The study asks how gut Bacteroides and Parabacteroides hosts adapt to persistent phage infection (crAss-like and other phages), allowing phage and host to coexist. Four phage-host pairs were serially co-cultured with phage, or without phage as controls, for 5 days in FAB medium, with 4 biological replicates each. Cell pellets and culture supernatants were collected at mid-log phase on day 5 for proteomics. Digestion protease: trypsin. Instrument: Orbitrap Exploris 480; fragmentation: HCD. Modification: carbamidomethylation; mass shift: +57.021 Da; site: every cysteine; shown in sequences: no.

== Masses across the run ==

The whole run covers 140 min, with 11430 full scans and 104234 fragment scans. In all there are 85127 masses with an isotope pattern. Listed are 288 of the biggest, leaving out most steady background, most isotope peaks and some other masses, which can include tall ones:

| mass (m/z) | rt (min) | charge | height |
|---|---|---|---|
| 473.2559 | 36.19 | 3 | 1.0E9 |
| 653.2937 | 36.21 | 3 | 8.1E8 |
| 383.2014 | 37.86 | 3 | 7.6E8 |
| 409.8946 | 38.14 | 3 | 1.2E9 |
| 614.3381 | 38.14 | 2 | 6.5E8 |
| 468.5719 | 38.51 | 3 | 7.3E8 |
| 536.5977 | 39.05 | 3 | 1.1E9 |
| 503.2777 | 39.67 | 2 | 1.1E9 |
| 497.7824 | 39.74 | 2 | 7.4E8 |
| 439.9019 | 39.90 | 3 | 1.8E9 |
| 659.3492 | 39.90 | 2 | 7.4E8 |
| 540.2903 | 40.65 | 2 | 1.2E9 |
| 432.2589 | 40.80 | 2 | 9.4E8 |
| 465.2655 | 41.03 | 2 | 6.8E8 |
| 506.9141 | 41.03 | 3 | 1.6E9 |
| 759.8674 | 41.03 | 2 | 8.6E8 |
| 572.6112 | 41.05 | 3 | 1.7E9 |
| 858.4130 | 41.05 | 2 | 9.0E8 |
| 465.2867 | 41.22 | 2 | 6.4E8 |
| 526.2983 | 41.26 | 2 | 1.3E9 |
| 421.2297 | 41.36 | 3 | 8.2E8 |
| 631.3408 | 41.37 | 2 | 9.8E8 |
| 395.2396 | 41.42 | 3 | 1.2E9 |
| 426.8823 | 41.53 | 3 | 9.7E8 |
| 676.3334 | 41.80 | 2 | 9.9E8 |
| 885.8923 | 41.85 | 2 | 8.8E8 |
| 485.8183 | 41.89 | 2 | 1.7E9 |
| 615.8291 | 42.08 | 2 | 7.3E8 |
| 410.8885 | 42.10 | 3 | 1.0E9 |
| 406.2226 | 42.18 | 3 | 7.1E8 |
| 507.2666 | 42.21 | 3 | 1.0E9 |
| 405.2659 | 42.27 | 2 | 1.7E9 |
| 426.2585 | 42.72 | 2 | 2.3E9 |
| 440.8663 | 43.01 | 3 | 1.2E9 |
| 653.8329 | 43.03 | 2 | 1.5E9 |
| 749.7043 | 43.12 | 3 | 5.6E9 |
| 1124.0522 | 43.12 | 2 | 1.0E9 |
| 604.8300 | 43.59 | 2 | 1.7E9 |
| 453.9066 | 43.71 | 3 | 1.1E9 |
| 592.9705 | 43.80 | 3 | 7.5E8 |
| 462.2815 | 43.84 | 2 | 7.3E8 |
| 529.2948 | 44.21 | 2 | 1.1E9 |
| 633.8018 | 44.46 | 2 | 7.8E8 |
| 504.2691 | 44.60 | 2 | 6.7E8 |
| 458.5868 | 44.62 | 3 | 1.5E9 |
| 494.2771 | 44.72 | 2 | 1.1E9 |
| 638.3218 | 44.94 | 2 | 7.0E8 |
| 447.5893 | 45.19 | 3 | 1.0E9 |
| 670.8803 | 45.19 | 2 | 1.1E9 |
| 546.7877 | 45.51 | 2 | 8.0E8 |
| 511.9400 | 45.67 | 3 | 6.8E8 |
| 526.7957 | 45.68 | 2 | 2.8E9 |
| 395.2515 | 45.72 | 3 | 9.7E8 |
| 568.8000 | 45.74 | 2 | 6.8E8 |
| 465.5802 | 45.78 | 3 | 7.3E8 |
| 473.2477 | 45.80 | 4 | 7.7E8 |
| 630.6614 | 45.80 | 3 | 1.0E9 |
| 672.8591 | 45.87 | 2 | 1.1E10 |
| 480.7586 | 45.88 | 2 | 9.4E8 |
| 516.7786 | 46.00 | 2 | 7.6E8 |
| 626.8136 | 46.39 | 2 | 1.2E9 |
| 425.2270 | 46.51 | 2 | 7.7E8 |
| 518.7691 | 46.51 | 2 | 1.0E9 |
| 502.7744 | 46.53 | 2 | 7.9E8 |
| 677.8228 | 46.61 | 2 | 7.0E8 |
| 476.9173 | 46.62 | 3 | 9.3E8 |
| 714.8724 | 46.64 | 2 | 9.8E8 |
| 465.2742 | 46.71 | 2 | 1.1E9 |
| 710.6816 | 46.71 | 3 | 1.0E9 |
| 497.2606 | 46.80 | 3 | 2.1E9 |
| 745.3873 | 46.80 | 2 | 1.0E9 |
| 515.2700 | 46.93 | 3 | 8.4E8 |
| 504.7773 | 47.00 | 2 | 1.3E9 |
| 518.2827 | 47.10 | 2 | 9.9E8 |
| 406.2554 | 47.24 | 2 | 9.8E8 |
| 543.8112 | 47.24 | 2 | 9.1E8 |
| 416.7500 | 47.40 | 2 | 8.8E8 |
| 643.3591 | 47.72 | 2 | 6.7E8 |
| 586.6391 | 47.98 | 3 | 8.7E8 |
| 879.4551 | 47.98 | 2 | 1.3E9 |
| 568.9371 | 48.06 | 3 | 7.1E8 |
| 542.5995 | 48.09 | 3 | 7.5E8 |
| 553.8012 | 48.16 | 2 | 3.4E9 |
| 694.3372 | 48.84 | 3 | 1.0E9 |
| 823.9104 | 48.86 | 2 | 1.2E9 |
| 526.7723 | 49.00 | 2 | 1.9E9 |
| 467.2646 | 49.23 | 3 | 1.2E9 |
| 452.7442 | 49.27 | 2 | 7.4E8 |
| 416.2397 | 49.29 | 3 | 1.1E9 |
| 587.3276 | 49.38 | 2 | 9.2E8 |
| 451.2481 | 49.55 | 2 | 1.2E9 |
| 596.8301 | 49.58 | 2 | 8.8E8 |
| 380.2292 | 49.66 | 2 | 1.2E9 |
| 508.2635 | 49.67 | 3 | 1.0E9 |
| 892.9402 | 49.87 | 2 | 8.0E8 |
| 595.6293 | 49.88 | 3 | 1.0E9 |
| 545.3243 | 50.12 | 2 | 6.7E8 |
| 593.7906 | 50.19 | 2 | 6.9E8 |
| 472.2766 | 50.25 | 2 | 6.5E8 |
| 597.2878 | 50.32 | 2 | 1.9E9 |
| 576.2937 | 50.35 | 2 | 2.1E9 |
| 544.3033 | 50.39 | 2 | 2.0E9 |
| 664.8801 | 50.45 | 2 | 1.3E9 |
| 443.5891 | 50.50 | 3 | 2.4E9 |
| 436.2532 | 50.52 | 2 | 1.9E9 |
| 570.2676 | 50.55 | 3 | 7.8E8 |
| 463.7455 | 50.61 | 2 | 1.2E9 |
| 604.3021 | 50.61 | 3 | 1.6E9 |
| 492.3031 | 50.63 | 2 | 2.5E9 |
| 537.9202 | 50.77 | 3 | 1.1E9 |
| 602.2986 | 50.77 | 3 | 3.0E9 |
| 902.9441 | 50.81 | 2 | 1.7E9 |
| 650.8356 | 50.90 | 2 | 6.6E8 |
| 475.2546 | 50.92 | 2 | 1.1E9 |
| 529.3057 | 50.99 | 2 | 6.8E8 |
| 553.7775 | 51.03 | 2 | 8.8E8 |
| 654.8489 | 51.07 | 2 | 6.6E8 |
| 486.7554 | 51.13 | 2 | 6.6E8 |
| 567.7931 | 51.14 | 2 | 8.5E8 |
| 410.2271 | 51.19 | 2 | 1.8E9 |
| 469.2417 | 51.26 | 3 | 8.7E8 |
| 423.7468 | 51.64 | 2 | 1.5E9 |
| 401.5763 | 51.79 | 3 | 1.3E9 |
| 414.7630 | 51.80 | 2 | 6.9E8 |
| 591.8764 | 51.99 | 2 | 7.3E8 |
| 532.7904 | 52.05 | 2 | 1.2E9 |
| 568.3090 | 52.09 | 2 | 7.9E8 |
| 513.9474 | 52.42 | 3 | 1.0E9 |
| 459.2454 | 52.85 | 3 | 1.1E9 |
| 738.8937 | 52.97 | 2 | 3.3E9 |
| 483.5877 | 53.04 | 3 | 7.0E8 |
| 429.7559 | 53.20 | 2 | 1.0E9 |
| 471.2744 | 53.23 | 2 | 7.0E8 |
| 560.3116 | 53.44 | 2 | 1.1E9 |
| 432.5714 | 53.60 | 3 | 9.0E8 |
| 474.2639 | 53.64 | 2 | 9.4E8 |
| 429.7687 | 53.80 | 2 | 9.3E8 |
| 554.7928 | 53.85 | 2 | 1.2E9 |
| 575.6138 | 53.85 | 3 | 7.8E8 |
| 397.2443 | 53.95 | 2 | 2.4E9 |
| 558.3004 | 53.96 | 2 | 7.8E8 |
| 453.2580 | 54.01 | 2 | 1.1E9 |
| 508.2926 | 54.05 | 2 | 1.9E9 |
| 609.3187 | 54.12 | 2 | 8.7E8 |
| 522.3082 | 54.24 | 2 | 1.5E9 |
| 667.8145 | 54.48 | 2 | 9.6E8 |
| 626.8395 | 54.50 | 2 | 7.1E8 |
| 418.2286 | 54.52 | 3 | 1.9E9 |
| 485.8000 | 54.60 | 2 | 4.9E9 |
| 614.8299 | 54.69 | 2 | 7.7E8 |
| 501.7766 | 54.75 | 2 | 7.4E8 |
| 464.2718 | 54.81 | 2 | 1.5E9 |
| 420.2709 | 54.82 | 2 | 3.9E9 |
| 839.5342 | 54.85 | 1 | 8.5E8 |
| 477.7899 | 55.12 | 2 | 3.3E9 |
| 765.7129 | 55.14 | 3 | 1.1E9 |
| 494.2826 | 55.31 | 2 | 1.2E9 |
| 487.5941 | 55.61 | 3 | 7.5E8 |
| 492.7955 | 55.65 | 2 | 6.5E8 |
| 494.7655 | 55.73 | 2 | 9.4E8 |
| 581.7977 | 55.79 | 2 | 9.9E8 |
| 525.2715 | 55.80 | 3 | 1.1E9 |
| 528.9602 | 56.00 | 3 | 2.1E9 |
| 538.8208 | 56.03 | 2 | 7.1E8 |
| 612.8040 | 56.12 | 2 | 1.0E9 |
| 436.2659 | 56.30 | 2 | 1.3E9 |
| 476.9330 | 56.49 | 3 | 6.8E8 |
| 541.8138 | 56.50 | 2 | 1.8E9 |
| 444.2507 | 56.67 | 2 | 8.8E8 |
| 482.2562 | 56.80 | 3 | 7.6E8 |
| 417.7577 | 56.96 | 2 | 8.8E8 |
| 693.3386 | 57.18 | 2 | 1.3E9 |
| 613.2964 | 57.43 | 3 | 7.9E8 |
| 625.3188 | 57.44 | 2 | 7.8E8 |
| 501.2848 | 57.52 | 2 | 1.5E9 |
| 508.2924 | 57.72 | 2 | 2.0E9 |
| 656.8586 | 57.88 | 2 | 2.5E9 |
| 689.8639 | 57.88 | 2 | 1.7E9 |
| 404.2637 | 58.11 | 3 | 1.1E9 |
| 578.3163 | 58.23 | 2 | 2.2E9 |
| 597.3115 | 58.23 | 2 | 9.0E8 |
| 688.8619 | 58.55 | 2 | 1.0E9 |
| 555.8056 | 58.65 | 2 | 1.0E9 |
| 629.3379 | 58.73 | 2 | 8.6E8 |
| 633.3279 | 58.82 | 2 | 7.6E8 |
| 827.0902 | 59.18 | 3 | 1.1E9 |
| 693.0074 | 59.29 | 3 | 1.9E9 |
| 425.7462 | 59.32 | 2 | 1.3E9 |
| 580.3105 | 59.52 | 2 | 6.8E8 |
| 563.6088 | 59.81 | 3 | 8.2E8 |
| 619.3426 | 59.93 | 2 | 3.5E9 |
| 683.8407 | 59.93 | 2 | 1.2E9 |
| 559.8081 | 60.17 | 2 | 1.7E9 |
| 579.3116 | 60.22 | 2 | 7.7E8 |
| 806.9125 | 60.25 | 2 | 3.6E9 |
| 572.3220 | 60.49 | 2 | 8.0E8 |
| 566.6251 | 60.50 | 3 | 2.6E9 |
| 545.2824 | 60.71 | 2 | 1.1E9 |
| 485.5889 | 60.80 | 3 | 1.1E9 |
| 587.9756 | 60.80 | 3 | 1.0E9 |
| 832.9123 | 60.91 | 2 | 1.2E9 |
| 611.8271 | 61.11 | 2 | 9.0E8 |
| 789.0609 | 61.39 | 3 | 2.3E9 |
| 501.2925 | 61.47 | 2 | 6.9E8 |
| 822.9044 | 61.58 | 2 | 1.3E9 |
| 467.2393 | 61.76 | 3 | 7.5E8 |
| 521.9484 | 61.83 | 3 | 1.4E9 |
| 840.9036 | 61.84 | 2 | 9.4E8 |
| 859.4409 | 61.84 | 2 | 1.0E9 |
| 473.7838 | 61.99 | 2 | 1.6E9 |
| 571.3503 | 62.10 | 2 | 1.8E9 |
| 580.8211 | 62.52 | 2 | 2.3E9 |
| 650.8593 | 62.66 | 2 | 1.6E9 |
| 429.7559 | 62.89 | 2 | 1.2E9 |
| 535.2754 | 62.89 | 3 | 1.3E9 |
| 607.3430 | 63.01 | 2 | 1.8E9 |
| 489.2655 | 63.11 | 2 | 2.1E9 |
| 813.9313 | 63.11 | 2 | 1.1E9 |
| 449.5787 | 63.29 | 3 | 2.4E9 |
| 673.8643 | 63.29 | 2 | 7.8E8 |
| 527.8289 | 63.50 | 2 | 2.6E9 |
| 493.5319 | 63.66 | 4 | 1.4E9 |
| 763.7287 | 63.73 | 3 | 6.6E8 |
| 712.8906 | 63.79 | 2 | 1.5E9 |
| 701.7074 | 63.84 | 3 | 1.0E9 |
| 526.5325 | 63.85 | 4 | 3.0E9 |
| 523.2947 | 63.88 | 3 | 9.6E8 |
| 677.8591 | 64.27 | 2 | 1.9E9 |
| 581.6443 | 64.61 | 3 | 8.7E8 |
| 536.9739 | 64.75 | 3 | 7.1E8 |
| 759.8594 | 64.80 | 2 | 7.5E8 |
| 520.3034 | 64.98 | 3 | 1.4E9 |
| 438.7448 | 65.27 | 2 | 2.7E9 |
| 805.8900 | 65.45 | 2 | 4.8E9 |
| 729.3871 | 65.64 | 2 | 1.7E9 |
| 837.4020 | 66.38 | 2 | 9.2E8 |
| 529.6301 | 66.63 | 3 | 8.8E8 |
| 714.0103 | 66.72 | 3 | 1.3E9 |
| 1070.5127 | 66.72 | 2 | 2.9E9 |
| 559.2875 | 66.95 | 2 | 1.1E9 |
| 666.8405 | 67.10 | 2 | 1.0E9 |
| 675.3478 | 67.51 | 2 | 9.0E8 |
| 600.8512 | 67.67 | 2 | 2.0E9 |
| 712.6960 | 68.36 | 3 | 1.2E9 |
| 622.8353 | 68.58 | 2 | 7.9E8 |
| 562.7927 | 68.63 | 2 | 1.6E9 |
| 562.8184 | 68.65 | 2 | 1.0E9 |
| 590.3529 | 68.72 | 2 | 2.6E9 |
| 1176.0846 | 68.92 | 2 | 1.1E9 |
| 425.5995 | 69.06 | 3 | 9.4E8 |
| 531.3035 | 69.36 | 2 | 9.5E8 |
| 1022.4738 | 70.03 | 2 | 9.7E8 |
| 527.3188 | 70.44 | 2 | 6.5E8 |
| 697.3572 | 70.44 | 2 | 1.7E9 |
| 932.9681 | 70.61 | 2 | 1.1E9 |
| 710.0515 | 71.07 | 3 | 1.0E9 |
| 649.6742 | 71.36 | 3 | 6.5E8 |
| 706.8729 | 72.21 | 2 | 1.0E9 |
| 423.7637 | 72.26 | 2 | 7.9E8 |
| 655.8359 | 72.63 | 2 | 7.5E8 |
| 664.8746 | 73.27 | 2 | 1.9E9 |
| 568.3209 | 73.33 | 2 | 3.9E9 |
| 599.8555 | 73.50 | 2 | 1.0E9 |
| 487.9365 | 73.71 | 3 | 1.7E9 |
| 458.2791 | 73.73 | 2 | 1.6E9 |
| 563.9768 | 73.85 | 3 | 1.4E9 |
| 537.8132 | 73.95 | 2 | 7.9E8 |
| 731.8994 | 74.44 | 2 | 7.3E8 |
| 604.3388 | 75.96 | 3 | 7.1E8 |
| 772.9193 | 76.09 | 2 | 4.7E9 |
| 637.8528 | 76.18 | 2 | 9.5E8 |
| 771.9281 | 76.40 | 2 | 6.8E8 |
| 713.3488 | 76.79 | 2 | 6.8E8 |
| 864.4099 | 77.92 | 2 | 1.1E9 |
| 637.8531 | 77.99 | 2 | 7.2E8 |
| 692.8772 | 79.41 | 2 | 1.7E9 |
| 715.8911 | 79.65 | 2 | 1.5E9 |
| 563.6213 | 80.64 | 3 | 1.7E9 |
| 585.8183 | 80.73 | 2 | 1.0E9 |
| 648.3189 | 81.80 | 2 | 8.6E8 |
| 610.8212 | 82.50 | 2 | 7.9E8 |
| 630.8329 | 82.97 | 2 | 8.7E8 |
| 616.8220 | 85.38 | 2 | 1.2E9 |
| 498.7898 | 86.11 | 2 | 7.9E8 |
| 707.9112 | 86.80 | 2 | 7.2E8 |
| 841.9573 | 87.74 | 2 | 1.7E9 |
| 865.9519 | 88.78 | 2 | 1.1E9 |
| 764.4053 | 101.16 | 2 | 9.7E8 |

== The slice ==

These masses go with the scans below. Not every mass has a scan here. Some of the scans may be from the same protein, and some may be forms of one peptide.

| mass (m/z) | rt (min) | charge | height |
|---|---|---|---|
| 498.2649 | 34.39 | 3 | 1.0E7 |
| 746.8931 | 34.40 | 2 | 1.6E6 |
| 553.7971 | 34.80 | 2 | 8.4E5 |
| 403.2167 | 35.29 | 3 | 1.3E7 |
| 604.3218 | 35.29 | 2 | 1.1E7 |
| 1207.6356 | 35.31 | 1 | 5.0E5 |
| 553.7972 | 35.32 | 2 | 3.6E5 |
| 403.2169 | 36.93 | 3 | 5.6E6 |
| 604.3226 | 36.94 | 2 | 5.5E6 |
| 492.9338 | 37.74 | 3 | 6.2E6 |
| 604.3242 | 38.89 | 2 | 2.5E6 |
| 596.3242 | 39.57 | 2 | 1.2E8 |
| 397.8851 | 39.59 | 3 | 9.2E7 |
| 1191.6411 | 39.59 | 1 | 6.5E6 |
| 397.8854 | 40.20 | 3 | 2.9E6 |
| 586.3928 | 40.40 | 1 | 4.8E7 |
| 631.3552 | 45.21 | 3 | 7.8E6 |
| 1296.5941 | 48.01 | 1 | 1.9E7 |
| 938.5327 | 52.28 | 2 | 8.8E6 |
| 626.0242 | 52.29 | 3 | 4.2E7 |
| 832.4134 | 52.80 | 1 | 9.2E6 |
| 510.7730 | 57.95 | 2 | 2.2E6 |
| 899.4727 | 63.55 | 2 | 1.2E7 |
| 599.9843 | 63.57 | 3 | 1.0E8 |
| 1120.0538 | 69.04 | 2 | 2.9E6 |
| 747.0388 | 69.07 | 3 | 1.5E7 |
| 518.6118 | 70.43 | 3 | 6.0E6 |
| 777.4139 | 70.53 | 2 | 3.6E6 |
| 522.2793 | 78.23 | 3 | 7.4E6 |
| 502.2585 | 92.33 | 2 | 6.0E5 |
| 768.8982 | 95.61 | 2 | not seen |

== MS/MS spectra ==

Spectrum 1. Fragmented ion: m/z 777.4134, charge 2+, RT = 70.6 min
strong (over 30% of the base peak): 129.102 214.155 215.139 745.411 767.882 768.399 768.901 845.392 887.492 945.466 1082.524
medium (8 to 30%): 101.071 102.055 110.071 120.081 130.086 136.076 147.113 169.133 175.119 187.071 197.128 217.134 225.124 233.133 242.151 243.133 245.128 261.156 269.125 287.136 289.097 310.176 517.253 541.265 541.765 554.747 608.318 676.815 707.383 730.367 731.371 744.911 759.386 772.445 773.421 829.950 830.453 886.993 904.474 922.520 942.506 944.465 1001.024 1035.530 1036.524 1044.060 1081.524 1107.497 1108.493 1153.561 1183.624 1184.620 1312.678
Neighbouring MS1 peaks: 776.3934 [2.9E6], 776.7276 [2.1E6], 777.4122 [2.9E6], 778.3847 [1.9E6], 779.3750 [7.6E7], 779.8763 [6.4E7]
Ions assigned:
mz,ion
147.113,y1
310.176,y2
922.520,y7
1183.624,y9
1312.678,y10
242.151,b2
129.102,y1-H2O
130.086,y1-NH3
225.124,b2-NH3
101.071,a1
214.155,a2
768.399,precursor-H2O²⁺
768.901,precursor-NH3²⁺
102.055,imm E
120.081,imm F
136.076,imm Y
1184.620,y9 13C
Suggested sequence: QIENFLEKEIYK (highly likely)
Source protein: ATP-dependent helicase (DWX27_05165, A0A3E4L124, Bacteroides intestinalis)

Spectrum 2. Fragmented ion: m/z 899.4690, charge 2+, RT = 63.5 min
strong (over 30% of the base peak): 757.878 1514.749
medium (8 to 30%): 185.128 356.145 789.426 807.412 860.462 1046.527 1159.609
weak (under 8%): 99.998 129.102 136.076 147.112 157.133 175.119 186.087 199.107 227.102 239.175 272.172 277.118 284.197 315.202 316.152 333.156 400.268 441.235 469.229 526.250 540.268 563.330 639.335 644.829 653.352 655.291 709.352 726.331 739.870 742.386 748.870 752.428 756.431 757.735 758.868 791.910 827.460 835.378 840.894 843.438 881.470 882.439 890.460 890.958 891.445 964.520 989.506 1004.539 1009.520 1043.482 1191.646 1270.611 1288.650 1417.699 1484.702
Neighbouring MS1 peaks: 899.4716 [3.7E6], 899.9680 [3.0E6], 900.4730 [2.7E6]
Ions assigned:
mz,ion
175.119,y1
272.172,y2
400.268,y3
563.330,y4
789.426,y6
860.462,y7
989.506,y8
1046.527,y9
1159.609,y10
1288.650,y11
644.829,y11²⁺
1417.699,y12
709.352,y12²⁺
1514.749,y13
757.878,y13²⁺
807.412,y14²⁺
185.128,b2
284.197,b3
639.335,b6
1009.520,b10
843.438,y7-NH3
748.870,y13-H2O²⁺
157.133,a2
890.460,precursor-H2O²⁺
890.958,precursor-NH3²⁺
199.107,int(PE-CO)
227.102,int(PE)
356.145,int(PEE)
469.229,int(PEEL)
526.250,int(PEELG)
655.291,int(PEELGE)
136.076,imm Y
Suggested sequence: IAVPEELGEAPEYKPR (almost certain)
Source protein: ATP-dependent helicase (DWX27_05165, A0A3E4L124, Bacteroides intestinalis)
Apparently also in the isolation window: TDVYENLHAAGVVDPAK (2+), giving y1 147.112, y3 315.202, b3 316.152, y9 827.460, b7 835.378, y10 964.520, b9 1043.482, y12 1191.646, b12 1270.611, b14 1484.702

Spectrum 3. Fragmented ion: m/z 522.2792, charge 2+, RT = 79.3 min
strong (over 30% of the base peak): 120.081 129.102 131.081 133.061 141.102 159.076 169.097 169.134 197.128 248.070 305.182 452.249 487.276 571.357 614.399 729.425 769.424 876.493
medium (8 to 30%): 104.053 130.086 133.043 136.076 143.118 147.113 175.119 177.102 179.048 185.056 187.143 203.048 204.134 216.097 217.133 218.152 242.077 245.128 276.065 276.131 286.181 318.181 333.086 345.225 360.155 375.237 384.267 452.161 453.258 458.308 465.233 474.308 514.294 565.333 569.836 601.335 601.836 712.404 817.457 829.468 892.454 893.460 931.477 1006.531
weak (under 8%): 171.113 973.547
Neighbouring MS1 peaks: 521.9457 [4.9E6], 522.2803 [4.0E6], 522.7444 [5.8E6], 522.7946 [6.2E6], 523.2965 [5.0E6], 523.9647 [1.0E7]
Ions assigned: nothing assigned
Suggested sequence: unknown

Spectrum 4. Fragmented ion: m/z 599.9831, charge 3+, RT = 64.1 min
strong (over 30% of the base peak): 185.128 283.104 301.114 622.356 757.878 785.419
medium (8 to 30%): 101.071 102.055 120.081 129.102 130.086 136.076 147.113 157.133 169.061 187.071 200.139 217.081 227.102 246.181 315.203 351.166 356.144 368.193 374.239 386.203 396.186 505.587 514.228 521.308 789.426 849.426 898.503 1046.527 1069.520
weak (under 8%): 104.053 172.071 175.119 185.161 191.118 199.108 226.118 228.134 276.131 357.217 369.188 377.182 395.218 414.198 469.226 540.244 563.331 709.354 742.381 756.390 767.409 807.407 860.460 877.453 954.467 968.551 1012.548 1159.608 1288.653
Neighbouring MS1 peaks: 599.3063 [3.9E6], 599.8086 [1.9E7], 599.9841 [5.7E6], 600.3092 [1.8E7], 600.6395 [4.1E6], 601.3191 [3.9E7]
Same neutral mass as scan 2, in a different charge state. The peaks in common include scan 2's y6, y7, y9, y10, y11, y12²⁺, y13²⁺ and y14²⁺.
Ions assigned:
mz,ion
175.119,y1
563.331,y4
789.426,y6
395.218,y6²⁺
860.460,y7
1046.527,y9
1159.608,y10
1288.653,y11
709.354,y12²⁺
757.878,y13²⁺
505.587,y13³⁺
807.407,y14²⁺
185.128,b2
157.133,a2
356.144,int(PEE)
469.226,int(PEEL)
102.055,imm E
136.076,imm Y
Suggested sequence: IAVPEELGEAPEYKPR (almost certain)
Source protein: ATP-dependent helicase (DWX27_05165, A0A3E4L124, Bacteroides intestinalis)
Apparently also in the isolation window: EGNLYTFQVK (2+), giving y1 147.113, b2 187.071, y2 246.181, b3 301.114, y3 374.239, b4 414.198, y4 521.308, y5 622.356, y6 785.419, y7 898.503, y8 1012.548

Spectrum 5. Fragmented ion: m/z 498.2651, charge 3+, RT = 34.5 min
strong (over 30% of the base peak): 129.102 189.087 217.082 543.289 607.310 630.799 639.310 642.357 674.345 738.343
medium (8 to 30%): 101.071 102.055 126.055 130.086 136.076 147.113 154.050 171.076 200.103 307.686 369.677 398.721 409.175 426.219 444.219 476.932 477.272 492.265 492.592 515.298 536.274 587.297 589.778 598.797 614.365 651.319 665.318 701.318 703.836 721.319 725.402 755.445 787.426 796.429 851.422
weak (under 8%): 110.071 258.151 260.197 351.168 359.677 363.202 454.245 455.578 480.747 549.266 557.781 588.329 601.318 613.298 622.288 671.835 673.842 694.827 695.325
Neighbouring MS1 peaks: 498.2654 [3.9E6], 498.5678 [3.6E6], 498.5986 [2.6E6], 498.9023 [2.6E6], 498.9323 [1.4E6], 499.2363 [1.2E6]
Ions assigned:
mz,ion
147.113,y1
409.175,y3
651.319,y5
738.343,y6
369.677,y6²⁺
851.422,y7
426.219,y7²⁺
444.219,b4
543.289,b5
642.357,b6
755.445,b7
673.842,b12²⁺
129.102,y1-H2O
130.086,y1-NH3
674.345,y6-CH4SO
721.319,y6-NH3
787.426,y7-CH4SO
665.318,b12-NH3²⁺
102.055,a1
515.298,a5
614.365,a6
476.932,precursor-CH4SO³⁺
492.265,precursor-H2O³⁺
492.592,precursor-NH3³⁺
477.272,precursor-CH4SO³⁺ 13C
Suggested sequence: ERTGVVLSNKM[+15.9949]DK (almost certain)
Source protein: Small ribosomal subunit protein uS17 (rpsQ, A0A3E4NMX8, Bacteroides xylanisolvens)

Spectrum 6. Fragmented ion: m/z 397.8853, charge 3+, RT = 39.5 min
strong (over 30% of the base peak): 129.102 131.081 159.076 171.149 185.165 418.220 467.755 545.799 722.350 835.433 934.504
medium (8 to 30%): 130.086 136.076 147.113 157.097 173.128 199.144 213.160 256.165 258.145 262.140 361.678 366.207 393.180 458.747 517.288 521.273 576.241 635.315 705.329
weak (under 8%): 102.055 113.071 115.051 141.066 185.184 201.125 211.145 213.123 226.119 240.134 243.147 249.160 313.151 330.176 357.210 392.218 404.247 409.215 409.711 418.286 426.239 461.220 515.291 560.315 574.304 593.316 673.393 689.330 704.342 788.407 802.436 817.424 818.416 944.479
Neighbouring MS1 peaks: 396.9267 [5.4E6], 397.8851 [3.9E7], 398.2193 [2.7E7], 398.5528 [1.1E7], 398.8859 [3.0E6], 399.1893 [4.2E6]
Ions assigned:
mz,ion
147.113,y1
262.140,y2
393.180,y3
521.273,y4
635.315,y5
722.350,y6
361.678,y6²⁺
835.433,y7
418.220,y7²⁺
934.504,y8
467.755,y8²⁺
517.288,y9²⁺
545.799,y10²⁺
159.076,b2
258.145,b3
357.210,b4
129.102,y1-H2O
130.086,y1-NH3
704.342,y6-H2O
705.329,y6-NH3
817.424,y7-H2O
409.215,y7-H2O²⁺
409.711,y7-NH3²⁺
458.747,y8-H2O²⁺
141.066,b2-H2O
240.134,b3-H2O
131.081,a2
157.097,int(GV)
171.149,int(VV-CO)
173.128,int(LS-CO)
185.165,int(VL-CO)
199.144,int(VV)
201.125,int(LS)
213.160,int(VL)
243.147,int(NK)
256.165,int(GVV)
330.176,int(SNK)
461.220,int(SNKM)
Suggested sequence: TGVVLSNKMDK (almost certain)
Source protein: Small ribosomal subunit protein uS17 (rpsQ, A0A3E4NMX8, Bacteroides xylanisolvens)

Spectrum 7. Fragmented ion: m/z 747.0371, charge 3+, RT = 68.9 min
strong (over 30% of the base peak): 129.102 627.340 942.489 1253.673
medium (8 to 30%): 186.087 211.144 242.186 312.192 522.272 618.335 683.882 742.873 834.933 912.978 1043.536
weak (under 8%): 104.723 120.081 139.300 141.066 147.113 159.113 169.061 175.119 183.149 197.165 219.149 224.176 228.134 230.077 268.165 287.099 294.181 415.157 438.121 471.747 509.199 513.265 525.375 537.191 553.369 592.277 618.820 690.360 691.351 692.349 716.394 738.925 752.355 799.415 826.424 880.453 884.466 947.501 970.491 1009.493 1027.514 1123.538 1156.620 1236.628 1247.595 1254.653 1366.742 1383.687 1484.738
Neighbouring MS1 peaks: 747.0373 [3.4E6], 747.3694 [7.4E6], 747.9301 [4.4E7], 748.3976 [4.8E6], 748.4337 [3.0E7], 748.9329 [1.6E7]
Ions assigned:
mz,ion
147.113,y1
294.181,y2
752.355,y6
880.453,y7
1009.493,y8
1123.538,y9
1236.628,y10
618.820,y10²⁺
1383.687,y11
692.349,y11²⁺
1484.738,y12
742.873,y12²⁺
799.415,y13²⁺
834.933,y14²⁺
884.466,y15²⁺
912.978,y16²⁺
970.491,y17²⁺
1027.514,y18²⁺
186.087,b2
415.157,b4
129.102,y1-H2O
826.424,y14-NH3²⁺
169.061,b2-NH3
228.134,int(GVA)
287.099,int(NDG)
120.081,imm F
Suggested sequence: ANNDGVALTFINEKEQSNFK (almost certain)
Source protein: ATP-dependent helicase (DWX27_05165, A0A3E4L124, Bacteroides intestinalis)
Apparently also in the isolation window: KIPLTPEEVEALR (2+), giving y1 175.119, b2 242.186, b5 553.369, y6 716.394, y8 942.489, y9 1043.536, y10 1156.620, y11 1253.673

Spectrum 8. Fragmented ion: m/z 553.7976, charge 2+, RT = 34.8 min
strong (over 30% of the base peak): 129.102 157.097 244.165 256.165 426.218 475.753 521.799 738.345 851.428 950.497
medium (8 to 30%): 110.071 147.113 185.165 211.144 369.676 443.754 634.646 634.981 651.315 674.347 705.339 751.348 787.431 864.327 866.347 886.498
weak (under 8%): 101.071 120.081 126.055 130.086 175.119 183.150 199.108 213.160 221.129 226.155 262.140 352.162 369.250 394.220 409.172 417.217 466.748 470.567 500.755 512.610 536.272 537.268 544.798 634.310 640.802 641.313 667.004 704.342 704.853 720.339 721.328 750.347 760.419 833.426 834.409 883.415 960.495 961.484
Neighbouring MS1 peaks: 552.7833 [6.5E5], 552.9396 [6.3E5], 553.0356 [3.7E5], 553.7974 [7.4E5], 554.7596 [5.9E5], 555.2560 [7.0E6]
Relative to scan 5, this peptide measures about 386.19 Da lighter. Shared peaks include that scan's y1, y3, y5, y6, y6²⁺, y7 and y7²⁺. Moved by the same mass: that scan's b5 to 157.097 (b2 here), b6 to 256.165 (b3 here), b7 to 369.250 (b4 here).
Ions assigned:
mz,ion
147.113,y1
262.140,y2
409.172,y3
537.268,y4
651.315,y5
738.345,y6
369.676,y6²⁺
851.428,y7
426.218,y7²⁺
950.497,y8
475.753,y8²⁺
157.097,b2
256.165,b3
369.250,b4
130.086,y1-NH3
674.347,y6-CH4SO
720.339,y6-H2O
787.431,y7-CH4SO
833.426,y7-H2O
834.409,y7-NH3
394.220,y7-CH4SO²⁺
417.217,y7-H2O²⁺
886.498,y8-CH4SO
443.754,y8-CH4SO²⁺
466.748,y8-H2O²⁺
129.102,a2
521.799,precursor-CH4SO²⁺
185.165,int(VL-CO)
213.160,int(VL)
Suggested sequence: GVVLSNKM[+15.9949]DK (almost certain)
Source protein: Small ribosomal subunit protein uS17 (rpsQ, A0A3E4NMX8, Bacteroides xylanisolvens)

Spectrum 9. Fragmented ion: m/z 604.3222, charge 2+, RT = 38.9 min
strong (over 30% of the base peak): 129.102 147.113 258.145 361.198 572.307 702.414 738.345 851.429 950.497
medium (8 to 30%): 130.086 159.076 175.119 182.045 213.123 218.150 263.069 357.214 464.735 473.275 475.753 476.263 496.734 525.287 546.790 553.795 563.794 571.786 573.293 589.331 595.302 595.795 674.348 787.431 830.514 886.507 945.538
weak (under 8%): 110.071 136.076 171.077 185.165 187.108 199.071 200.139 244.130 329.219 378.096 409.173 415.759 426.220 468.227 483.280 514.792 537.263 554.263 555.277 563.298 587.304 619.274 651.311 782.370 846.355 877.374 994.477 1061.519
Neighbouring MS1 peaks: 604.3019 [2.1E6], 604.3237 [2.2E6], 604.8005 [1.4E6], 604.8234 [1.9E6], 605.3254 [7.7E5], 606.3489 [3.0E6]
Compared with scan 6, the neutral mass is about 16.00 Da heavier. The peaks in common include scan 6's b2, b3, b4 and y1. Moved by the same mass, divided by the ion's charge: that scan's y3 to 409.173, y5 to 651.311, y6 to 738.345, y7 to 851.429, y7²⁺ to 426.220.
Ions assigned:
mz,ion
147.113,y1
409.173,y3
651.311,y5
738.345,y6
851.429,y7
426.220,y7²⁺
950.497,y8
475.753,y8²⁺
525.287,y9²⁺
553.795,y10²⁺
159.076,b2
258.145,b3
357.214,b4
129.102,y1-H2O
130.086,y1-NH3
244.130,y2-H2O
473.275,y4-CH4SO
674.348,y6-CH4SO
787.431,y7-CH4SO
329.219,a4
Suggested sequence: TGVVLSNKM[+15.9949]DK (almost certain)
Source protein: Small ribosomal subunit protein uS17 (rpsQ, A0A3E4NMX8, Bacteroides xylanisolvens)
Apparently also in the isolation window: DM[+15.9949]DKLSNGLAK (2+), giving y2 218.150, b2 263.069, b3 378.096, y6 589.331, b5 619.274, y7 702.414, y8 830.514, b8 877.374, y9 945.538

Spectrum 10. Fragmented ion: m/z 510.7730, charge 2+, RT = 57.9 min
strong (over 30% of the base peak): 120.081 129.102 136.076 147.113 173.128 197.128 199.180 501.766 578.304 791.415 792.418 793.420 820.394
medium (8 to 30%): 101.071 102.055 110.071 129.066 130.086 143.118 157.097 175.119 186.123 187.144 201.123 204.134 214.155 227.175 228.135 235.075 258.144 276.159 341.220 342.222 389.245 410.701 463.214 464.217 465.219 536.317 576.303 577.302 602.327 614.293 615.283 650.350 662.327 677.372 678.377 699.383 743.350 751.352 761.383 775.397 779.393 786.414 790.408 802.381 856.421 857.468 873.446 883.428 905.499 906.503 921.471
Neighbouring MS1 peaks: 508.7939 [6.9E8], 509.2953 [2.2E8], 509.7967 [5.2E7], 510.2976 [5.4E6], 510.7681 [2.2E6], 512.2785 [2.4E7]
Compared with scan 1, the neutral mass is about 533.28 Da lighter. Recurring here: that scan's y1. Moved by the same mass: scan 1's y7 to 389.245 (y3 here), y9 to 650.350 (y5 here), y10 to 779.393 (y6 here).
Ions assigned:
mz,ion
147.113,y1
276.159,y2
389.245,y3
536.317,y4
650.350,y5
779.393,y6
129.102,y1-H2O
130.086,y1-NH3
258.144,y2-H2O
761.383,y6-H2O
614.293,b5-H2O
615.283,b5-NH3
856.421,b7-H2O
101.071,a1
214.155,a2
501.766,precursor-H2O²⁺
102.055,imm E
120.081,imm F
Suggested sequence: QIENFLEK (almost certain)
Source protein: ATP-dependent helicase (DWX27_05165, A0A3E4L124, Bacteroides intestinalis)

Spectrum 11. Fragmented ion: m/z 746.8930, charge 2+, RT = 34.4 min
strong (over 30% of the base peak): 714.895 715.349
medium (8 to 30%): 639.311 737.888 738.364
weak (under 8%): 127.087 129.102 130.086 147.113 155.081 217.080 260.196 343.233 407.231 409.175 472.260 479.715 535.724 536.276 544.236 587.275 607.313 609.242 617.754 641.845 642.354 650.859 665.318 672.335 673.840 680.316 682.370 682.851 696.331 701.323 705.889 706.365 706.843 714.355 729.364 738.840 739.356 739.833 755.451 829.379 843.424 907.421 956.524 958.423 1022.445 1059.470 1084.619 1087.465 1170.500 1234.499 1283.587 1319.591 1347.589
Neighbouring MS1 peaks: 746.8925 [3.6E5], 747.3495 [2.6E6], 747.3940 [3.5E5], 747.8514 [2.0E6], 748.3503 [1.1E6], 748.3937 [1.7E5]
Same neutral mass as scan 5, in a different charge state and at about the same time. Shared peaks include scan 5's b6, b7, b12²⁺, y1 and y3.
Ions assigned:
mz,ion
147.113,y1
409.175,y3
682.370,y12²⁺
642.354,b6
755.451,b7
956.524,b9
1084.619,b10
673.840,b12²⁺
129.102,y1-H2O
130.086,y1-NH3
607.313,b11-H2O²⁺
665.318,b12-NH3²⁺
714.895,precursor-CH4SO²⁺
737.888,precursor-H2O²⁺
Suggested sequence: ERTGVVLSNKM[+15.9949]DK (highly likely)
Source protein: Small ribosomal subunit protein uS17 (rpsQ, A0A3E4NMX8, Bacteroides xylanisolvens)
Apparently also in the isolation window: SEVRDNQEEM[+15.9949]LK (2+), giving b2 217.080, y2 260.196, y3 407.231, y4 536.276, b5 587.275, b6 701.323, b7 829.379, y7 907.421, b8 958.423, y8 1022.445, b9 1087.465, b10 1234.499, b11 1347.589

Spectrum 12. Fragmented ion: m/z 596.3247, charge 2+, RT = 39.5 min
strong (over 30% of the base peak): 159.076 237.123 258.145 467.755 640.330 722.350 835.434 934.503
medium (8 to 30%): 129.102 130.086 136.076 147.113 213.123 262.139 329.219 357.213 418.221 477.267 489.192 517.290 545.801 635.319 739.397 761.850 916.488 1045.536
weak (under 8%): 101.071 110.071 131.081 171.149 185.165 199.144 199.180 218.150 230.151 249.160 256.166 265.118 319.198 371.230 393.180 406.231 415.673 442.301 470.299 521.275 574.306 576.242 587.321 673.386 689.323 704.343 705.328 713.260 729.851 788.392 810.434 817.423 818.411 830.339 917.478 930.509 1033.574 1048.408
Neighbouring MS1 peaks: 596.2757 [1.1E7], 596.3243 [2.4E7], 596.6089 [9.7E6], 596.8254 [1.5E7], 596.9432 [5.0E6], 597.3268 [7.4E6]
Same neutral mass as scan 6, at another charge and at about the same time. Shared peaks include scan 6's y5, y6, y7, y7²⁺, y8, y8²⁺, y9²⁺ and y10²⁺.
Ions assigned:
mz,ion
147.113,y1
262.139,y2
393.180,y3
521.275,y4
635.319,y5
722.350,y6
835.434,y7
418.221,y7²⁺
934.503,y8
467.755,y8²⁺
1033.574,y9
517.290,y9²⁺
545.801,y10²⁺
159.076,b2
258.145,b3
357.213,b4
470.299,b5
930.509,b9
1045.536,b10
129.102,y1-H2O
130.086,y1-NH3
704.343,y6-H2O
705.328,y6-NH3
817.423,y7-H2O
818.411,y7-NH3
916.488,y8-H2O
917.478,y8-NH3
131.081,a2
230.151,a3
329.219,a4
442.301,a5
587.321,precursor-H2O²⁺
171.149,int(VV-CO)
199.144,int(VV)
256.166,int(GVV)
Suggested sequence: TGVVLSNKMDK (almost certain)
Source protein: Small ribosomal subunit protein uS17 (rpsQ, A0A3E4NMX8, Bacteroides xylanisolvens)
Apparently also in the isolation window: TYGGHGEQM[+15.9949]AVYASTAK (3+), giving y2 218.150, b2 265.118, y3 319.198, y4 406.231, y5 477.267, y6 640.330, y7 739.397, y8 810.434, b8 830.339

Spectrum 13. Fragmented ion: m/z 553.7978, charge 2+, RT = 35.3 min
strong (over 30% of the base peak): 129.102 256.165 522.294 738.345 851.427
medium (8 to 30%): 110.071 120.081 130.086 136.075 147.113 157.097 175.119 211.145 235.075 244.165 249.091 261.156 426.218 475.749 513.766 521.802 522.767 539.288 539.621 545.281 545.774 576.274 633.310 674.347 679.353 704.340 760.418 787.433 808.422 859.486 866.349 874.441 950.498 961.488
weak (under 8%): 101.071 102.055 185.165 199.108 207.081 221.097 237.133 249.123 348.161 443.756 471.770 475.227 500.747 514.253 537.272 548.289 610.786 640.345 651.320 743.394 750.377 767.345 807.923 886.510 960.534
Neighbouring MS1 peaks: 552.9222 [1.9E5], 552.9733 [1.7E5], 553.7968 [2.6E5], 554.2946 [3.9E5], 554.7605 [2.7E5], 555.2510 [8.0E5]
The same precursor as scan 8. The peaks in common include that scan's y1, y4, y5, y6, y7, y7²⁺, y8 and y8²⁺.
Ions assigned:
mz,ion
147.113,y1
537.272,y4
651.320,y5
738.345,y6
851.427,y7
426.218,y7²⁺
950.498,y8
475.749,y8²⁺
157.097,b2
256.165,b3
130.086,y1-NH3
674.347,y6-CH4SO
787.433,y7-CH4SO
443.756,y8-CH4SO²⁺
129.102,a2
545.281,precursor-NH3²⁺
Suggested sequence: GVVLSNKM[+15.9949]DK (almost certain)
Source protein: Small ribosomal subunit protein uS17 (rpsQ, A0A3E4NMX8, Bacteroides xylanisolvens)

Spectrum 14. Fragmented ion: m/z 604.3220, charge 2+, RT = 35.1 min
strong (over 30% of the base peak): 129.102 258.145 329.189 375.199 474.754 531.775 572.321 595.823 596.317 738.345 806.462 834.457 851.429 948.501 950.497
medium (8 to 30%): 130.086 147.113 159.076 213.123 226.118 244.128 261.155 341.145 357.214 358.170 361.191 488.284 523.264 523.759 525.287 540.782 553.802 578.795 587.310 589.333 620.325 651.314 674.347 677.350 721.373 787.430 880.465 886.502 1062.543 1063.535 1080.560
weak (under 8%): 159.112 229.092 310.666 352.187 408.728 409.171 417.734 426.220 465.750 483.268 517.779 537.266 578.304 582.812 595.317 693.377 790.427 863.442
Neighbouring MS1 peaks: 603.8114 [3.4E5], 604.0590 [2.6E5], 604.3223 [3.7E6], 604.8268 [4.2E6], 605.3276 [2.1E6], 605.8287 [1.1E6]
Same precursor as scan 9, but 4 min earlier. Recurring here: scan 9's y3, y5, y6, y7, y7²⁺, y8, y9²⁺ and y10²⁺.
Ions assigned:
mz,ion
147.113,y1
409.171,y3
537.266,y4
651.314,y5
738.345,y6
851.429,y7
426.220,y7²⁺
950.497,y8
525.287,y9²⁺
553.802,y10²⁺
159.076,b2
258.145,b3
357.214,b4
129.102,y1-H2O
130.086,y1-NH3
244.128,y2-H2O
587.310,y5-CH4SO
674.347,y6-CH4SO
787.430,y7-CH4SO
886.502,y8-CH4SO
572.321,precursor-CH4SO²⁺
595.317,precursor-H2O²⁺
Suggested sequence: TGVVLSNKM[+15.9949]DK (almost certain)
Source protein: Small ribosomal subunit protein uS17 (rpsQ, A0A3E4NMX8, Bacteroides xylanisolvens)

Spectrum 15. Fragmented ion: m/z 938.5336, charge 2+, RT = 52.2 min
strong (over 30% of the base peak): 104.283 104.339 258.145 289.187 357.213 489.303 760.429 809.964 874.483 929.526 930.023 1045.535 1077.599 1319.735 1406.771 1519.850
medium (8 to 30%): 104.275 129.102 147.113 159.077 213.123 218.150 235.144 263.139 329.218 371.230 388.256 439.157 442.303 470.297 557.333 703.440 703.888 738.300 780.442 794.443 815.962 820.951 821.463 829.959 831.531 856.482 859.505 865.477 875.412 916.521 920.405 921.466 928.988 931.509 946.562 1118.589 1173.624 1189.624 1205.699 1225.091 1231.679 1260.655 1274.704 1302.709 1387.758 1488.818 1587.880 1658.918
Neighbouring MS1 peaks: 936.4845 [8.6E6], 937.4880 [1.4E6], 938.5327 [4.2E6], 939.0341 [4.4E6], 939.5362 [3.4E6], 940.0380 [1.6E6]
Compared with scan 12, the neutral mass is about 684.42 Da heavier. Shared peaks include scan 12's b2, b3, b4, b5, b10 and y1. Moved by the same mass: scan 12's y2 to 946.562 (y9 here), y3 to 1077.599 (y10 here), y4 to 1205.699 (y11 here), y5 to 1319.735 (y12 here), y6 to 1406.771 (y13 here).
Ions assigned:
mz,ion
147.113,y1
218.150,y2
289.187,y3
388.256,y4
489.303,y5
703.440,y7
831.531,y8
946.562,y9
1077.599,y10
1205.699,y11
1319.735,y12
1406.771,y13
703.888,y13²⁺
1519.850,y14
760.429,y14²⁺
809.964,y15²⁺
859.505,y16²⁺
159.077,b2
258.145,b3
357.213,b4
470.297,b5
557.333,b6
1045.535,b10
1173.624,b11
1387.758,b13
1488.818,b14
1587.880,b15
794.443,b15²⁺
1658.918,b16
829.959,b16²⁺
865.477,b17²⁺
129.102,y1-H2O
371.230,y4-NH3
1302.709,y12-NH3
820.951,b16-H2O²⁺
856.482,b17-H2O²⁺
329.218,a4
442.303,a5
929.526,precursor-H2O²⁺
930.023,precursor-NH3²⁺
Suggested sequence: TGVVLSNKMDKTITVAAK (almost certain)
Source protein: Small ribosomal subunit protein uS17 (rpsQ, A0A3E4NMX8, Bacteroides xylanisolvens)

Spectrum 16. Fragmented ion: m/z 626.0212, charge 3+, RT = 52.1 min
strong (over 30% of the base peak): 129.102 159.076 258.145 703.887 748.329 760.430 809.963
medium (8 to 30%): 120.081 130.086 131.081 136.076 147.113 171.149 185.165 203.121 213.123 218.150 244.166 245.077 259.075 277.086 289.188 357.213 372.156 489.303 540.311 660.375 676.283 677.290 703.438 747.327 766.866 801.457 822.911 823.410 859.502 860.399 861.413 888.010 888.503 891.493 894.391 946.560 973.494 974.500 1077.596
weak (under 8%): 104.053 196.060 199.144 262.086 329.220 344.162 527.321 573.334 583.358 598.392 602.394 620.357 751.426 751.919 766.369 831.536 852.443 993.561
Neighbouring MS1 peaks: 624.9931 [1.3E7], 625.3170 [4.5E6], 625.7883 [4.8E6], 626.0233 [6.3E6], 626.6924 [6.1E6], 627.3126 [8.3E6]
Same neutral mass as scan 15, at another charge and at about the same time. Shared peaks include scan 15's y7, y8, y9, y10, y13²⁺, y14²⁺, y15²⁺ and y16²⁺.
Ions assigned:
mz,ion
147.113,y1
218.150,y2
289.188,y3
489.303,y5
602.394,y6
703.438,y7
831.536,y8
946.560,y9
1077.596,y10
660.375,y12²⁺
703.887,y13²⁺
760.430,y14²⁺
809.963,y15²⁺
540.311,y15³⁺
859.502,y16²⁺
573.334,y16³⁺
888.010,y17²⁺
159.076,b2
258.145,b3
357.213,b4
129.102,y1-H2O
130.086,y1-NH3
751.426,y14-H2O²⁺
751.919,y14-NH3²⁺
801.457,y15-NH3²⁺
131.081,a2
329.220,a4
171.149,int(VV-CO)
199.144,int(VV)
104.053,imm M
Suggested sequence: TGVVLSNKMDKTITVAAK (almost certain)
Source protein: Small ribosomal subunit protein uS17 (rpsQ, A0A3E4NMX8, Bacteroides xylanisolvens)

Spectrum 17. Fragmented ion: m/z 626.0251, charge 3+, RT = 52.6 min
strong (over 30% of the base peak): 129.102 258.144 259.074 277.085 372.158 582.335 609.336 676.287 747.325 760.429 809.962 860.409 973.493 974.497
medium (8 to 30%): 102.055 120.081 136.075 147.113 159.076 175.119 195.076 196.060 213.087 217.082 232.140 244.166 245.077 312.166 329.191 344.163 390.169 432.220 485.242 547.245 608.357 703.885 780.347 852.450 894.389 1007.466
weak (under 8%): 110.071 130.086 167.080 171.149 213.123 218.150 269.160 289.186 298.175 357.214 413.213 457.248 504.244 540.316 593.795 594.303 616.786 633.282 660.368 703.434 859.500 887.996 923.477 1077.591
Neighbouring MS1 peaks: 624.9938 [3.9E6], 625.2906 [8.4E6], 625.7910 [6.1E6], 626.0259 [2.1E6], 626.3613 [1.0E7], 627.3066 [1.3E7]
Same neutral mass as scan 15, in a different charge state and at about the same time. Shared peaks include that scan's y2, y3, y7, y10, y13²⁺, y14²⁺, y15²⁺ and y16²⁺.
Ions assigned:
mz,ion
147.113,y1
218.150,y2
289.186,y3
703.434,y7
1077.591,y10
660.368,y12²⁺
703.885,y13²⁺
760.429,y14²⁺
809.962,y15²⁺
859.500,y16²⁺
887.996,y17²⁺
159.076,b2
258.144,b3
357.214,b4
129.102,y1-H2O
130.086,y1-NH3
457.248,b9-NH3²⁺
Suggested sequence: TGVVLSNKMDKTITVAAK (almost certain)
Source protein: Small ribosomal subunit protein uS17 (rpsQ, A0A3E4NMX8, Bacteroides xylanisolvens)
Apparently also in the isolation window: EM[+15.9949]ILAEDAEGR (2+), giving y1 175.119, y2 232.140, b2 277.085, b3 390.169, y4 432.220, y5 547.245, y6 676.287, y7 747.325, y8 860.409, y9 973.493

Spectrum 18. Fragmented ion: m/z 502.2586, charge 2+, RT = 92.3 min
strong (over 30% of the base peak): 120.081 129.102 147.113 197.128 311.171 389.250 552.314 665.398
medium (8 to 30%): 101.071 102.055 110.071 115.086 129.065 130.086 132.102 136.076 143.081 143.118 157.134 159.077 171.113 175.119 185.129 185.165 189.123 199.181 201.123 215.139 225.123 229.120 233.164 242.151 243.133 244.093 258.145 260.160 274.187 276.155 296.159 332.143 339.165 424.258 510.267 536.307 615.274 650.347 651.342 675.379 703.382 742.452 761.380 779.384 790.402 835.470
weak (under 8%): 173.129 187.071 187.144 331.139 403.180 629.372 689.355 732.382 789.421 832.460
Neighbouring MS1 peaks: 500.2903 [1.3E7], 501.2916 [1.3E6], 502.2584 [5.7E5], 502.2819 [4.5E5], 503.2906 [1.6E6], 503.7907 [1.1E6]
Relative to scan 10, this peptide measures about 17.03 Da lighter. Shared peaks include scan 10's y1, y2, y4, y5 and y6.
Ions assigned:
mz,ion
147.113,y1
276.155,y2
536.307,y4
650.347,y5
779.384,y6
225.123,b2
615.274,b5
129.102,y1-H2O
130.086,y1-NH3
258.145,y2-H2O
761.380,y6-H2O
197.128,a2
101.071,imm Q
102.055,imm E
120.081,imm F
Suggested sequence: [-17.0265]-QIENFLEK (almost certain)
Source protein: ATP-dependent helicase (DWX27_05165, A0A3E4L124, Bacteroides intestinalis)

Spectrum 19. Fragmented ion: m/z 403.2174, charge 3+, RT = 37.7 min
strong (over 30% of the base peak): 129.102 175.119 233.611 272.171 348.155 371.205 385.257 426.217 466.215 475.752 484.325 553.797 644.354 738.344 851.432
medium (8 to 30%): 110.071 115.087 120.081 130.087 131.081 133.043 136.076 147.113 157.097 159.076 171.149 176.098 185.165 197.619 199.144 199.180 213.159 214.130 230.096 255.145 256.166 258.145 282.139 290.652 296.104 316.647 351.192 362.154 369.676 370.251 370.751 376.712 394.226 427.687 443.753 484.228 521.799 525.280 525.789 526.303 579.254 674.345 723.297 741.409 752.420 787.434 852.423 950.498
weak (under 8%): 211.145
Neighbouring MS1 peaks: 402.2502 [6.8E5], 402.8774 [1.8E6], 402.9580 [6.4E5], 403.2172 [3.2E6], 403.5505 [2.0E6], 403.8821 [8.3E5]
Same neutral mass as scan 9, at another charge. The peaks in common include scan 9's b3, y1, y6, y7, y7²⁺, y8, y8²⁺ and y10²⁺.
Ions assigned:
mz,ion
147.113,y1
738.344,y6
369.676,y6²⁺
851.432,y7
426.217,y7²⁺
950.498,y8
475.752,y8²⁺
553.797,y10²⁺
159.076,b2
258.145,b3
129.102,y1-H2O
130.087,y1-NH3
674.345,y6-CH4SO
787.434,y7-CH4SO
443.753,y8-CH4SO²⁺
521.799,y10-CH4SO²⁺
131.081,a2
256.166,int(GVV)
Suggested sequence: TGVVLSNKM[+15.9949]DK (almost certain)
Source protein: Small ribosomal subunit protein uS17 (rpsQ, A0A3E4NMX8, Bacteroides xylanisolvens)

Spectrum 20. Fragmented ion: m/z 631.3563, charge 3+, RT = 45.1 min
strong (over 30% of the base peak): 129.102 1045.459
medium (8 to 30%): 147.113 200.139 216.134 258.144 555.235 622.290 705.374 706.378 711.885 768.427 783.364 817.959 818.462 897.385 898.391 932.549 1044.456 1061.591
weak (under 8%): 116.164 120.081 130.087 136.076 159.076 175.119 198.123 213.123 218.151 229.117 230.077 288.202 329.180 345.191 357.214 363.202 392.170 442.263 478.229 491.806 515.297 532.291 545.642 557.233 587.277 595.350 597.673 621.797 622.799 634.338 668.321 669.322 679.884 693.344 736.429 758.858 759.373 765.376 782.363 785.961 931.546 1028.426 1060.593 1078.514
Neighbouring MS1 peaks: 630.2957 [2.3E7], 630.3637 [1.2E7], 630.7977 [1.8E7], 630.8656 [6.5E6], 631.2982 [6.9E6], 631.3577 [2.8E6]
Compared with scan 17, this peptide measures about 15.99 Da heavier. Shared peaks include scan 17's b2, b3, b4, y1 and y2. Moved by the same mass, divided by the ion's charge: that scan's y13²⁺ to 711.885, y14²⁺ to 768.427, y15²⁺ to 817.959.
Ions assigned:
mz,ion
147.113,y1
218.151,y2
711.885,y13²⁺
768.427,y14²⁺
817.959,y15²⁺
545.642,y15³⁺
597.673,y17³⁺
159.076,b2
258.144,b3
357.214,b4
129.102,y1-H2O
130.087,y1-NH3
679.884,y13-CH4SO²⁺
736.429,y14-CH4SO²⁺
785.961,y15-CH4SO²⁺
Suggested sequence: TGVVLSNKM[+15.9949]DKTITVAAK (highly likely)
Source protein: Small ribosomal subunit protein uS17 (rpsQ, A0A3E4NMX8, Bacteroides xylanisolvens)
Apparently also in the isolation window: AKEIIATVSAEK (2+), giving b2 200.139, b3 329.180, b4 442.263, y6 634.338, y7 705.374, y8 818.462, y9 931.546, y10 1060.593

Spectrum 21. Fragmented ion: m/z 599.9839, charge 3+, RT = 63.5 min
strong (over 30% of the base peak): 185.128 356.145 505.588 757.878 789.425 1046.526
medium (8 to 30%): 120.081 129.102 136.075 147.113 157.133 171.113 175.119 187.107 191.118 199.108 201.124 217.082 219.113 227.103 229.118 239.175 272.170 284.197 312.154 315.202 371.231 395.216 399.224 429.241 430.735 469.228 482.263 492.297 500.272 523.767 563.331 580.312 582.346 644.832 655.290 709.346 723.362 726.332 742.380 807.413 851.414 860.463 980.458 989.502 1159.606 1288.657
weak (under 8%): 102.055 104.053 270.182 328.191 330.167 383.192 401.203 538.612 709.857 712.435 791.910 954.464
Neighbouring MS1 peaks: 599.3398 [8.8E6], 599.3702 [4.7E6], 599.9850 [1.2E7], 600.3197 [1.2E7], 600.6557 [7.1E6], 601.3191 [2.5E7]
The same precursor as scan 4. Shared peaks include scan 4's y7, y9, y10, y11, y12²⁺, y13²⁺, y13³⁺ and y14²⁺.
Ions assigned:
mz,ion
175.119,y1
272.170,y2
563.331,y4
789.425,y6
395.216,y6²⁺
860.463,y7
430.735,y7²⁺
989.502,y8
1046.526,y9
523.767,y9²⁺
1159.606,y10
580.312,y10²⁺
1288.657,y11
644.832,y11²⁺
709.346,y12²⁺
757.878,y13²⁺
505.588,y13³⁺
807.413,y14²⁺
538.612,y14³⁺
185.128,b2
284.197,b3
157.133,a2
171.113,int(AV)
199.108,int(PE-CO)
227.103,int(PE)
356.145,int(PEE)
469.228,int(PEEL)
655.290,int(PEELGE)
102.055,imm E
136.075,imm Y
Suggested sequence: IAVPEELGEAPEYKPR (almost certain)
Source protein: ATP-dependent helicase (DWX27_05165, A0A3E4L124, Bacteroides intestinalis)

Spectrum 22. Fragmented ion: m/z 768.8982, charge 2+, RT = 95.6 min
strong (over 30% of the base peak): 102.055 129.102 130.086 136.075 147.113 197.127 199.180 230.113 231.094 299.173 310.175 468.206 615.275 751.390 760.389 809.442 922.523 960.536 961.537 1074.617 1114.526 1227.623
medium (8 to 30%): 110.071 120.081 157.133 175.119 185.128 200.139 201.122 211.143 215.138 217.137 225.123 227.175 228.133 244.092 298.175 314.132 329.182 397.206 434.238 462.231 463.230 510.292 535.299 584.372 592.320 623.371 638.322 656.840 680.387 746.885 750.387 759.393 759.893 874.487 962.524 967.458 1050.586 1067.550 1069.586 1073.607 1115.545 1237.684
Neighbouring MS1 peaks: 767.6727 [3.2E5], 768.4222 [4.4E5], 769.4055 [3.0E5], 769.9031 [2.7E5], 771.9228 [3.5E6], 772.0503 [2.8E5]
Compared with scan 1, the neutral mass is about 17.03 Da lighter. The peaks in common include that scan's y1, y2 and y7. Moved by the same mass: that scan's b2 to 225.123.
Ions assigned:
mz,ion
147.113,y1
310.175,y2
809.442,y6
922.523,y7
1069.586,y8
535.299,y8²⁺
592.320,y9²⁺
656.840,y10²⁺
225.123,b2
468.206,b4
615.275,b5
1227.623,b10
129.102,y1-H2O
130.086,y1-NH3
197.127,a2
759.893,precursor-H2O²⁺
760.389,precursor-NH3²⁺
244.092,int(EN)
102.055,imm E
120.081,imm F
136.075,imm Y
Suggested sequence: [-17.0265]-QIENFLEKEIYK (almost certain)
Source protein: ATP-dependent helicase (DWX27_05165, A0A3E4L124, Bacteroides intestinalis)

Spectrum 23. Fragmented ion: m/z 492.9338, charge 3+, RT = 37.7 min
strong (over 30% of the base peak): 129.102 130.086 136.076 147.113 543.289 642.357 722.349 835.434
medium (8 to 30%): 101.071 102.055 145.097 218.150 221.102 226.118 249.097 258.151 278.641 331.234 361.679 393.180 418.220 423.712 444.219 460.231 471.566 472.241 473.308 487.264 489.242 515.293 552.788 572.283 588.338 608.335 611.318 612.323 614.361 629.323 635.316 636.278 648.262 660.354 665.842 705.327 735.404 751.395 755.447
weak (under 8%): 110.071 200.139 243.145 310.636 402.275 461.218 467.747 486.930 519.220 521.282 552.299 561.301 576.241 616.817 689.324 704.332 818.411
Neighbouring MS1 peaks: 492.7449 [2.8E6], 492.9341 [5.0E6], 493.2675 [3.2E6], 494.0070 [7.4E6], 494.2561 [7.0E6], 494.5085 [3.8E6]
Relative to scan 11, this peptide measures about 15.99 Da lighter. Recurring here: that scan's b6, b7 and y1. Shifted by that mass, divided by the ion's charge: that scan's b12²⁺ to 665.842, y3 to 393.180.
Ions assigned:
mz,ion
147.113,y1
393.180,y3
635.316,y5
722.349,y6
361.679,y6²⁺
835.434,y7
418.220,y7²⁺
444.219,b4
543.289,b5
642.357,b6
755.447,b7
608.335,b11²⁺
665.842,b12²⁺
129.102,y1-H2O
130.086,y1-NH3
704.332,y6-H2O
705.327,y6-NH3
818.411,y7-NH3
102.055,a1
515.293,a5
614.361,a6
486.930,precursor-H2O³⁺
243.145,int(NK)
461.218,int(SNKM)
Suggested sequence: ERTGVVLSNKMDK (almost certain)
Source protein: Small ribosomal subunit protein uS17 (rpsQ, A0A3E4NMX8, Bacteroides xylanisolvens)
Apparently also in the isolation window: M[+15.9949]EKNEPTQNKYDAALAK (4+), giving y2 218.150, y3 331.234, y5 473.308, b4 519.220, y6 588.338, b5 648.262, y7 751.395

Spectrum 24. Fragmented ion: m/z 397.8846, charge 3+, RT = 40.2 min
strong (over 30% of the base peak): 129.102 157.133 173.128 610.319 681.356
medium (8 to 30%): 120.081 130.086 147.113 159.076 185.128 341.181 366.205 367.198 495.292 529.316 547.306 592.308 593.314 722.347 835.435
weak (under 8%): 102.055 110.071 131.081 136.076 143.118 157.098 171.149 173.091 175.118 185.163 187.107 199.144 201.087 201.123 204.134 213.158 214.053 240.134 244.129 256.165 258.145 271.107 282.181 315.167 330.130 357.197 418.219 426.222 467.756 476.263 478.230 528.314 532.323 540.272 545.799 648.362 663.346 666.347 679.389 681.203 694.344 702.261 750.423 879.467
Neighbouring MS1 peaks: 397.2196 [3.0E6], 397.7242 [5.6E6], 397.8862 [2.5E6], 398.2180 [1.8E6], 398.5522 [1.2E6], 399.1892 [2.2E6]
The same precursor as scan 6. Recurring here: that scan's b2, b3, y1, y6, y7, y7²⁺, y8²⁺ and y10²⁺.
Ions assigned:
mz,ion
147.113,y1
722.347,y6
835.435,y7
418.219,y7²⁺
467.756,y8²⁺
545.799,y10²⁺
159.076,b2
258.145,b3
129.102,y1-H2O
130.086,y1-NH3
244.129,y2-H2O
240.134,b3-H2O
131.081,a2
Suggested sequence: TGVVLSNKMDK (highly likely)
Source protein: Small ribosomal subunit protein uS17 (rpsQ, A0A3E4NMX8, Bacteroides xylanisolvens)

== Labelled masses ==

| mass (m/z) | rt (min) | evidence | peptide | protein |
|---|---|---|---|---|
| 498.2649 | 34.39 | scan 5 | ERTGVVLSNKM[+15.9949]DK | rpsQ |
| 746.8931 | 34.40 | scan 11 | ERTGVVLSNKM[+15.9949]DK | rpsQ |
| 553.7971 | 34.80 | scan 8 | GVVLSNKM[+15.9949]DK | rpsQ |
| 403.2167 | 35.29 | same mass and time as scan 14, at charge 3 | TGVVLSNKM[+15.9949]DK | rpsQ |
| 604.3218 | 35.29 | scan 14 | TGVVLSNKM[+15.9949]DK | rpsQ |
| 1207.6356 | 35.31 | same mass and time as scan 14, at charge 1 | TGVVLSNKM[+15.9949]DK | rpsQ |
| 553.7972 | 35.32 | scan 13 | GVVLSNKM[+15.9949]DK | rpsQ |
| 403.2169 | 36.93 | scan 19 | TGVVLSNKM[+15.9949]DK | rpsQ |
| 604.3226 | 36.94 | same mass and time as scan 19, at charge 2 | TGVVLSNKM[+15.9949]DK | rpsQ |
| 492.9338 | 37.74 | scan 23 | ERTGVVLSNKMDK | rpsQ |
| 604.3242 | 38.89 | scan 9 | TGVVLSNKM[+15.9949]DK | rpsQ |
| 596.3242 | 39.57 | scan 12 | TGVVLSNKMDK | rpsQ |
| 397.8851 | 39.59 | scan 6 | TGVVLSNKMDK | rpsQ |
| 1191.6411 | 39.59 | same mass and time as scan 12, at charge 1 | TGVVLSNKMDK | rpsQ |
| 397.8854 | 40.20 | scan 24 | TGVVLSNKMDK | rpsQ |
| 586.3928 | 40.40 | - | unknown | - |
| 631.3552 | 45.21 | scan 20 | TGVVLSNKM[+15.9949]DKTITVAAK | rpsQ |
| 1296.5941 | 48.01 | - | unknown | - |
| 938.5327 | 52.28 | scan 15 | TGVVLSNKMDKTITVAAK | rpsQ |
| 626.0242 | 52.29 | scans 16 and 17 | TGVVLSNKMDKTITVAAK | rpsQ |
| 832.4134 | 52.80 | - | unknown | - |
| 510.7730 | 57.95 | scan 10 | QIENFLEK | ATP-dependent helicase (A0A3E4L124) |
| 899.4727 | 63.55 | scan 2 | IAVPEELGEAPEYKPR | ATP-dependent helicase (A0A3E4L124) |
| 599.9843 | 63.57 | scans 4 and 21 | IAVPEELGEAPEYKPR | ATP-dependent helicase (A0A3E4L124) |
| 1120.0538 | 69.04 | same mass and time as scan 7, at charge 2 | ANNDGVALTFINEKEQSNFK | ATP-dependent helicase (A0A3E4L124) |
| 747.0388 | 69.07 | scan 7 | ANNDGVALTFINEKEQSNFK | ATP-dependent helicase (A0A3E4L124) |
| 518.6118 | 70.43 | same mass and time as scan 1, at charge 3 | QIENFLEKEIYK | ATP-dependent helicase (A0A3E4L124) |
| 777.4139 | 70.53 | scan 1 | QIENFLEKEIYK | ATP-dependent helicase (A0A3E4L124) |
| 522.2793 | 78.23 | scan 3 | unknown | - |
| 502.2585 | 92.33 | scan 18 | [-17.0265]-QIENFLEK | ATP-dependent helicase (A0A3E4L124) |
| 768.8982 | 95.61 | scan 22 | [-17.0265]-QIENFLEKEIYK | ATP-dependent helicase (A0A3E4L124) |

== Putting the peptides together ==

- Scans 1, 2, 4, 7, 10, 18, 21 and 22: 4 peptides of ATP-dependent helicase (DWX27_05165, A0A3E4L124, Bacteroides intestinalis). These scans cover residues 338-385 of its 428 residues.
- Scans 5, 6, 8, 9, 11, 12, 13, 14, 15, 16, 17, 19, 20, 23 and 24: 4 peptides of Small ribosomal subunit protein uS17 (rpsQ, A0A3E4NMX8, Bacteroides xylanisolvens). These scans cover residues 13-32 of its 89 residues.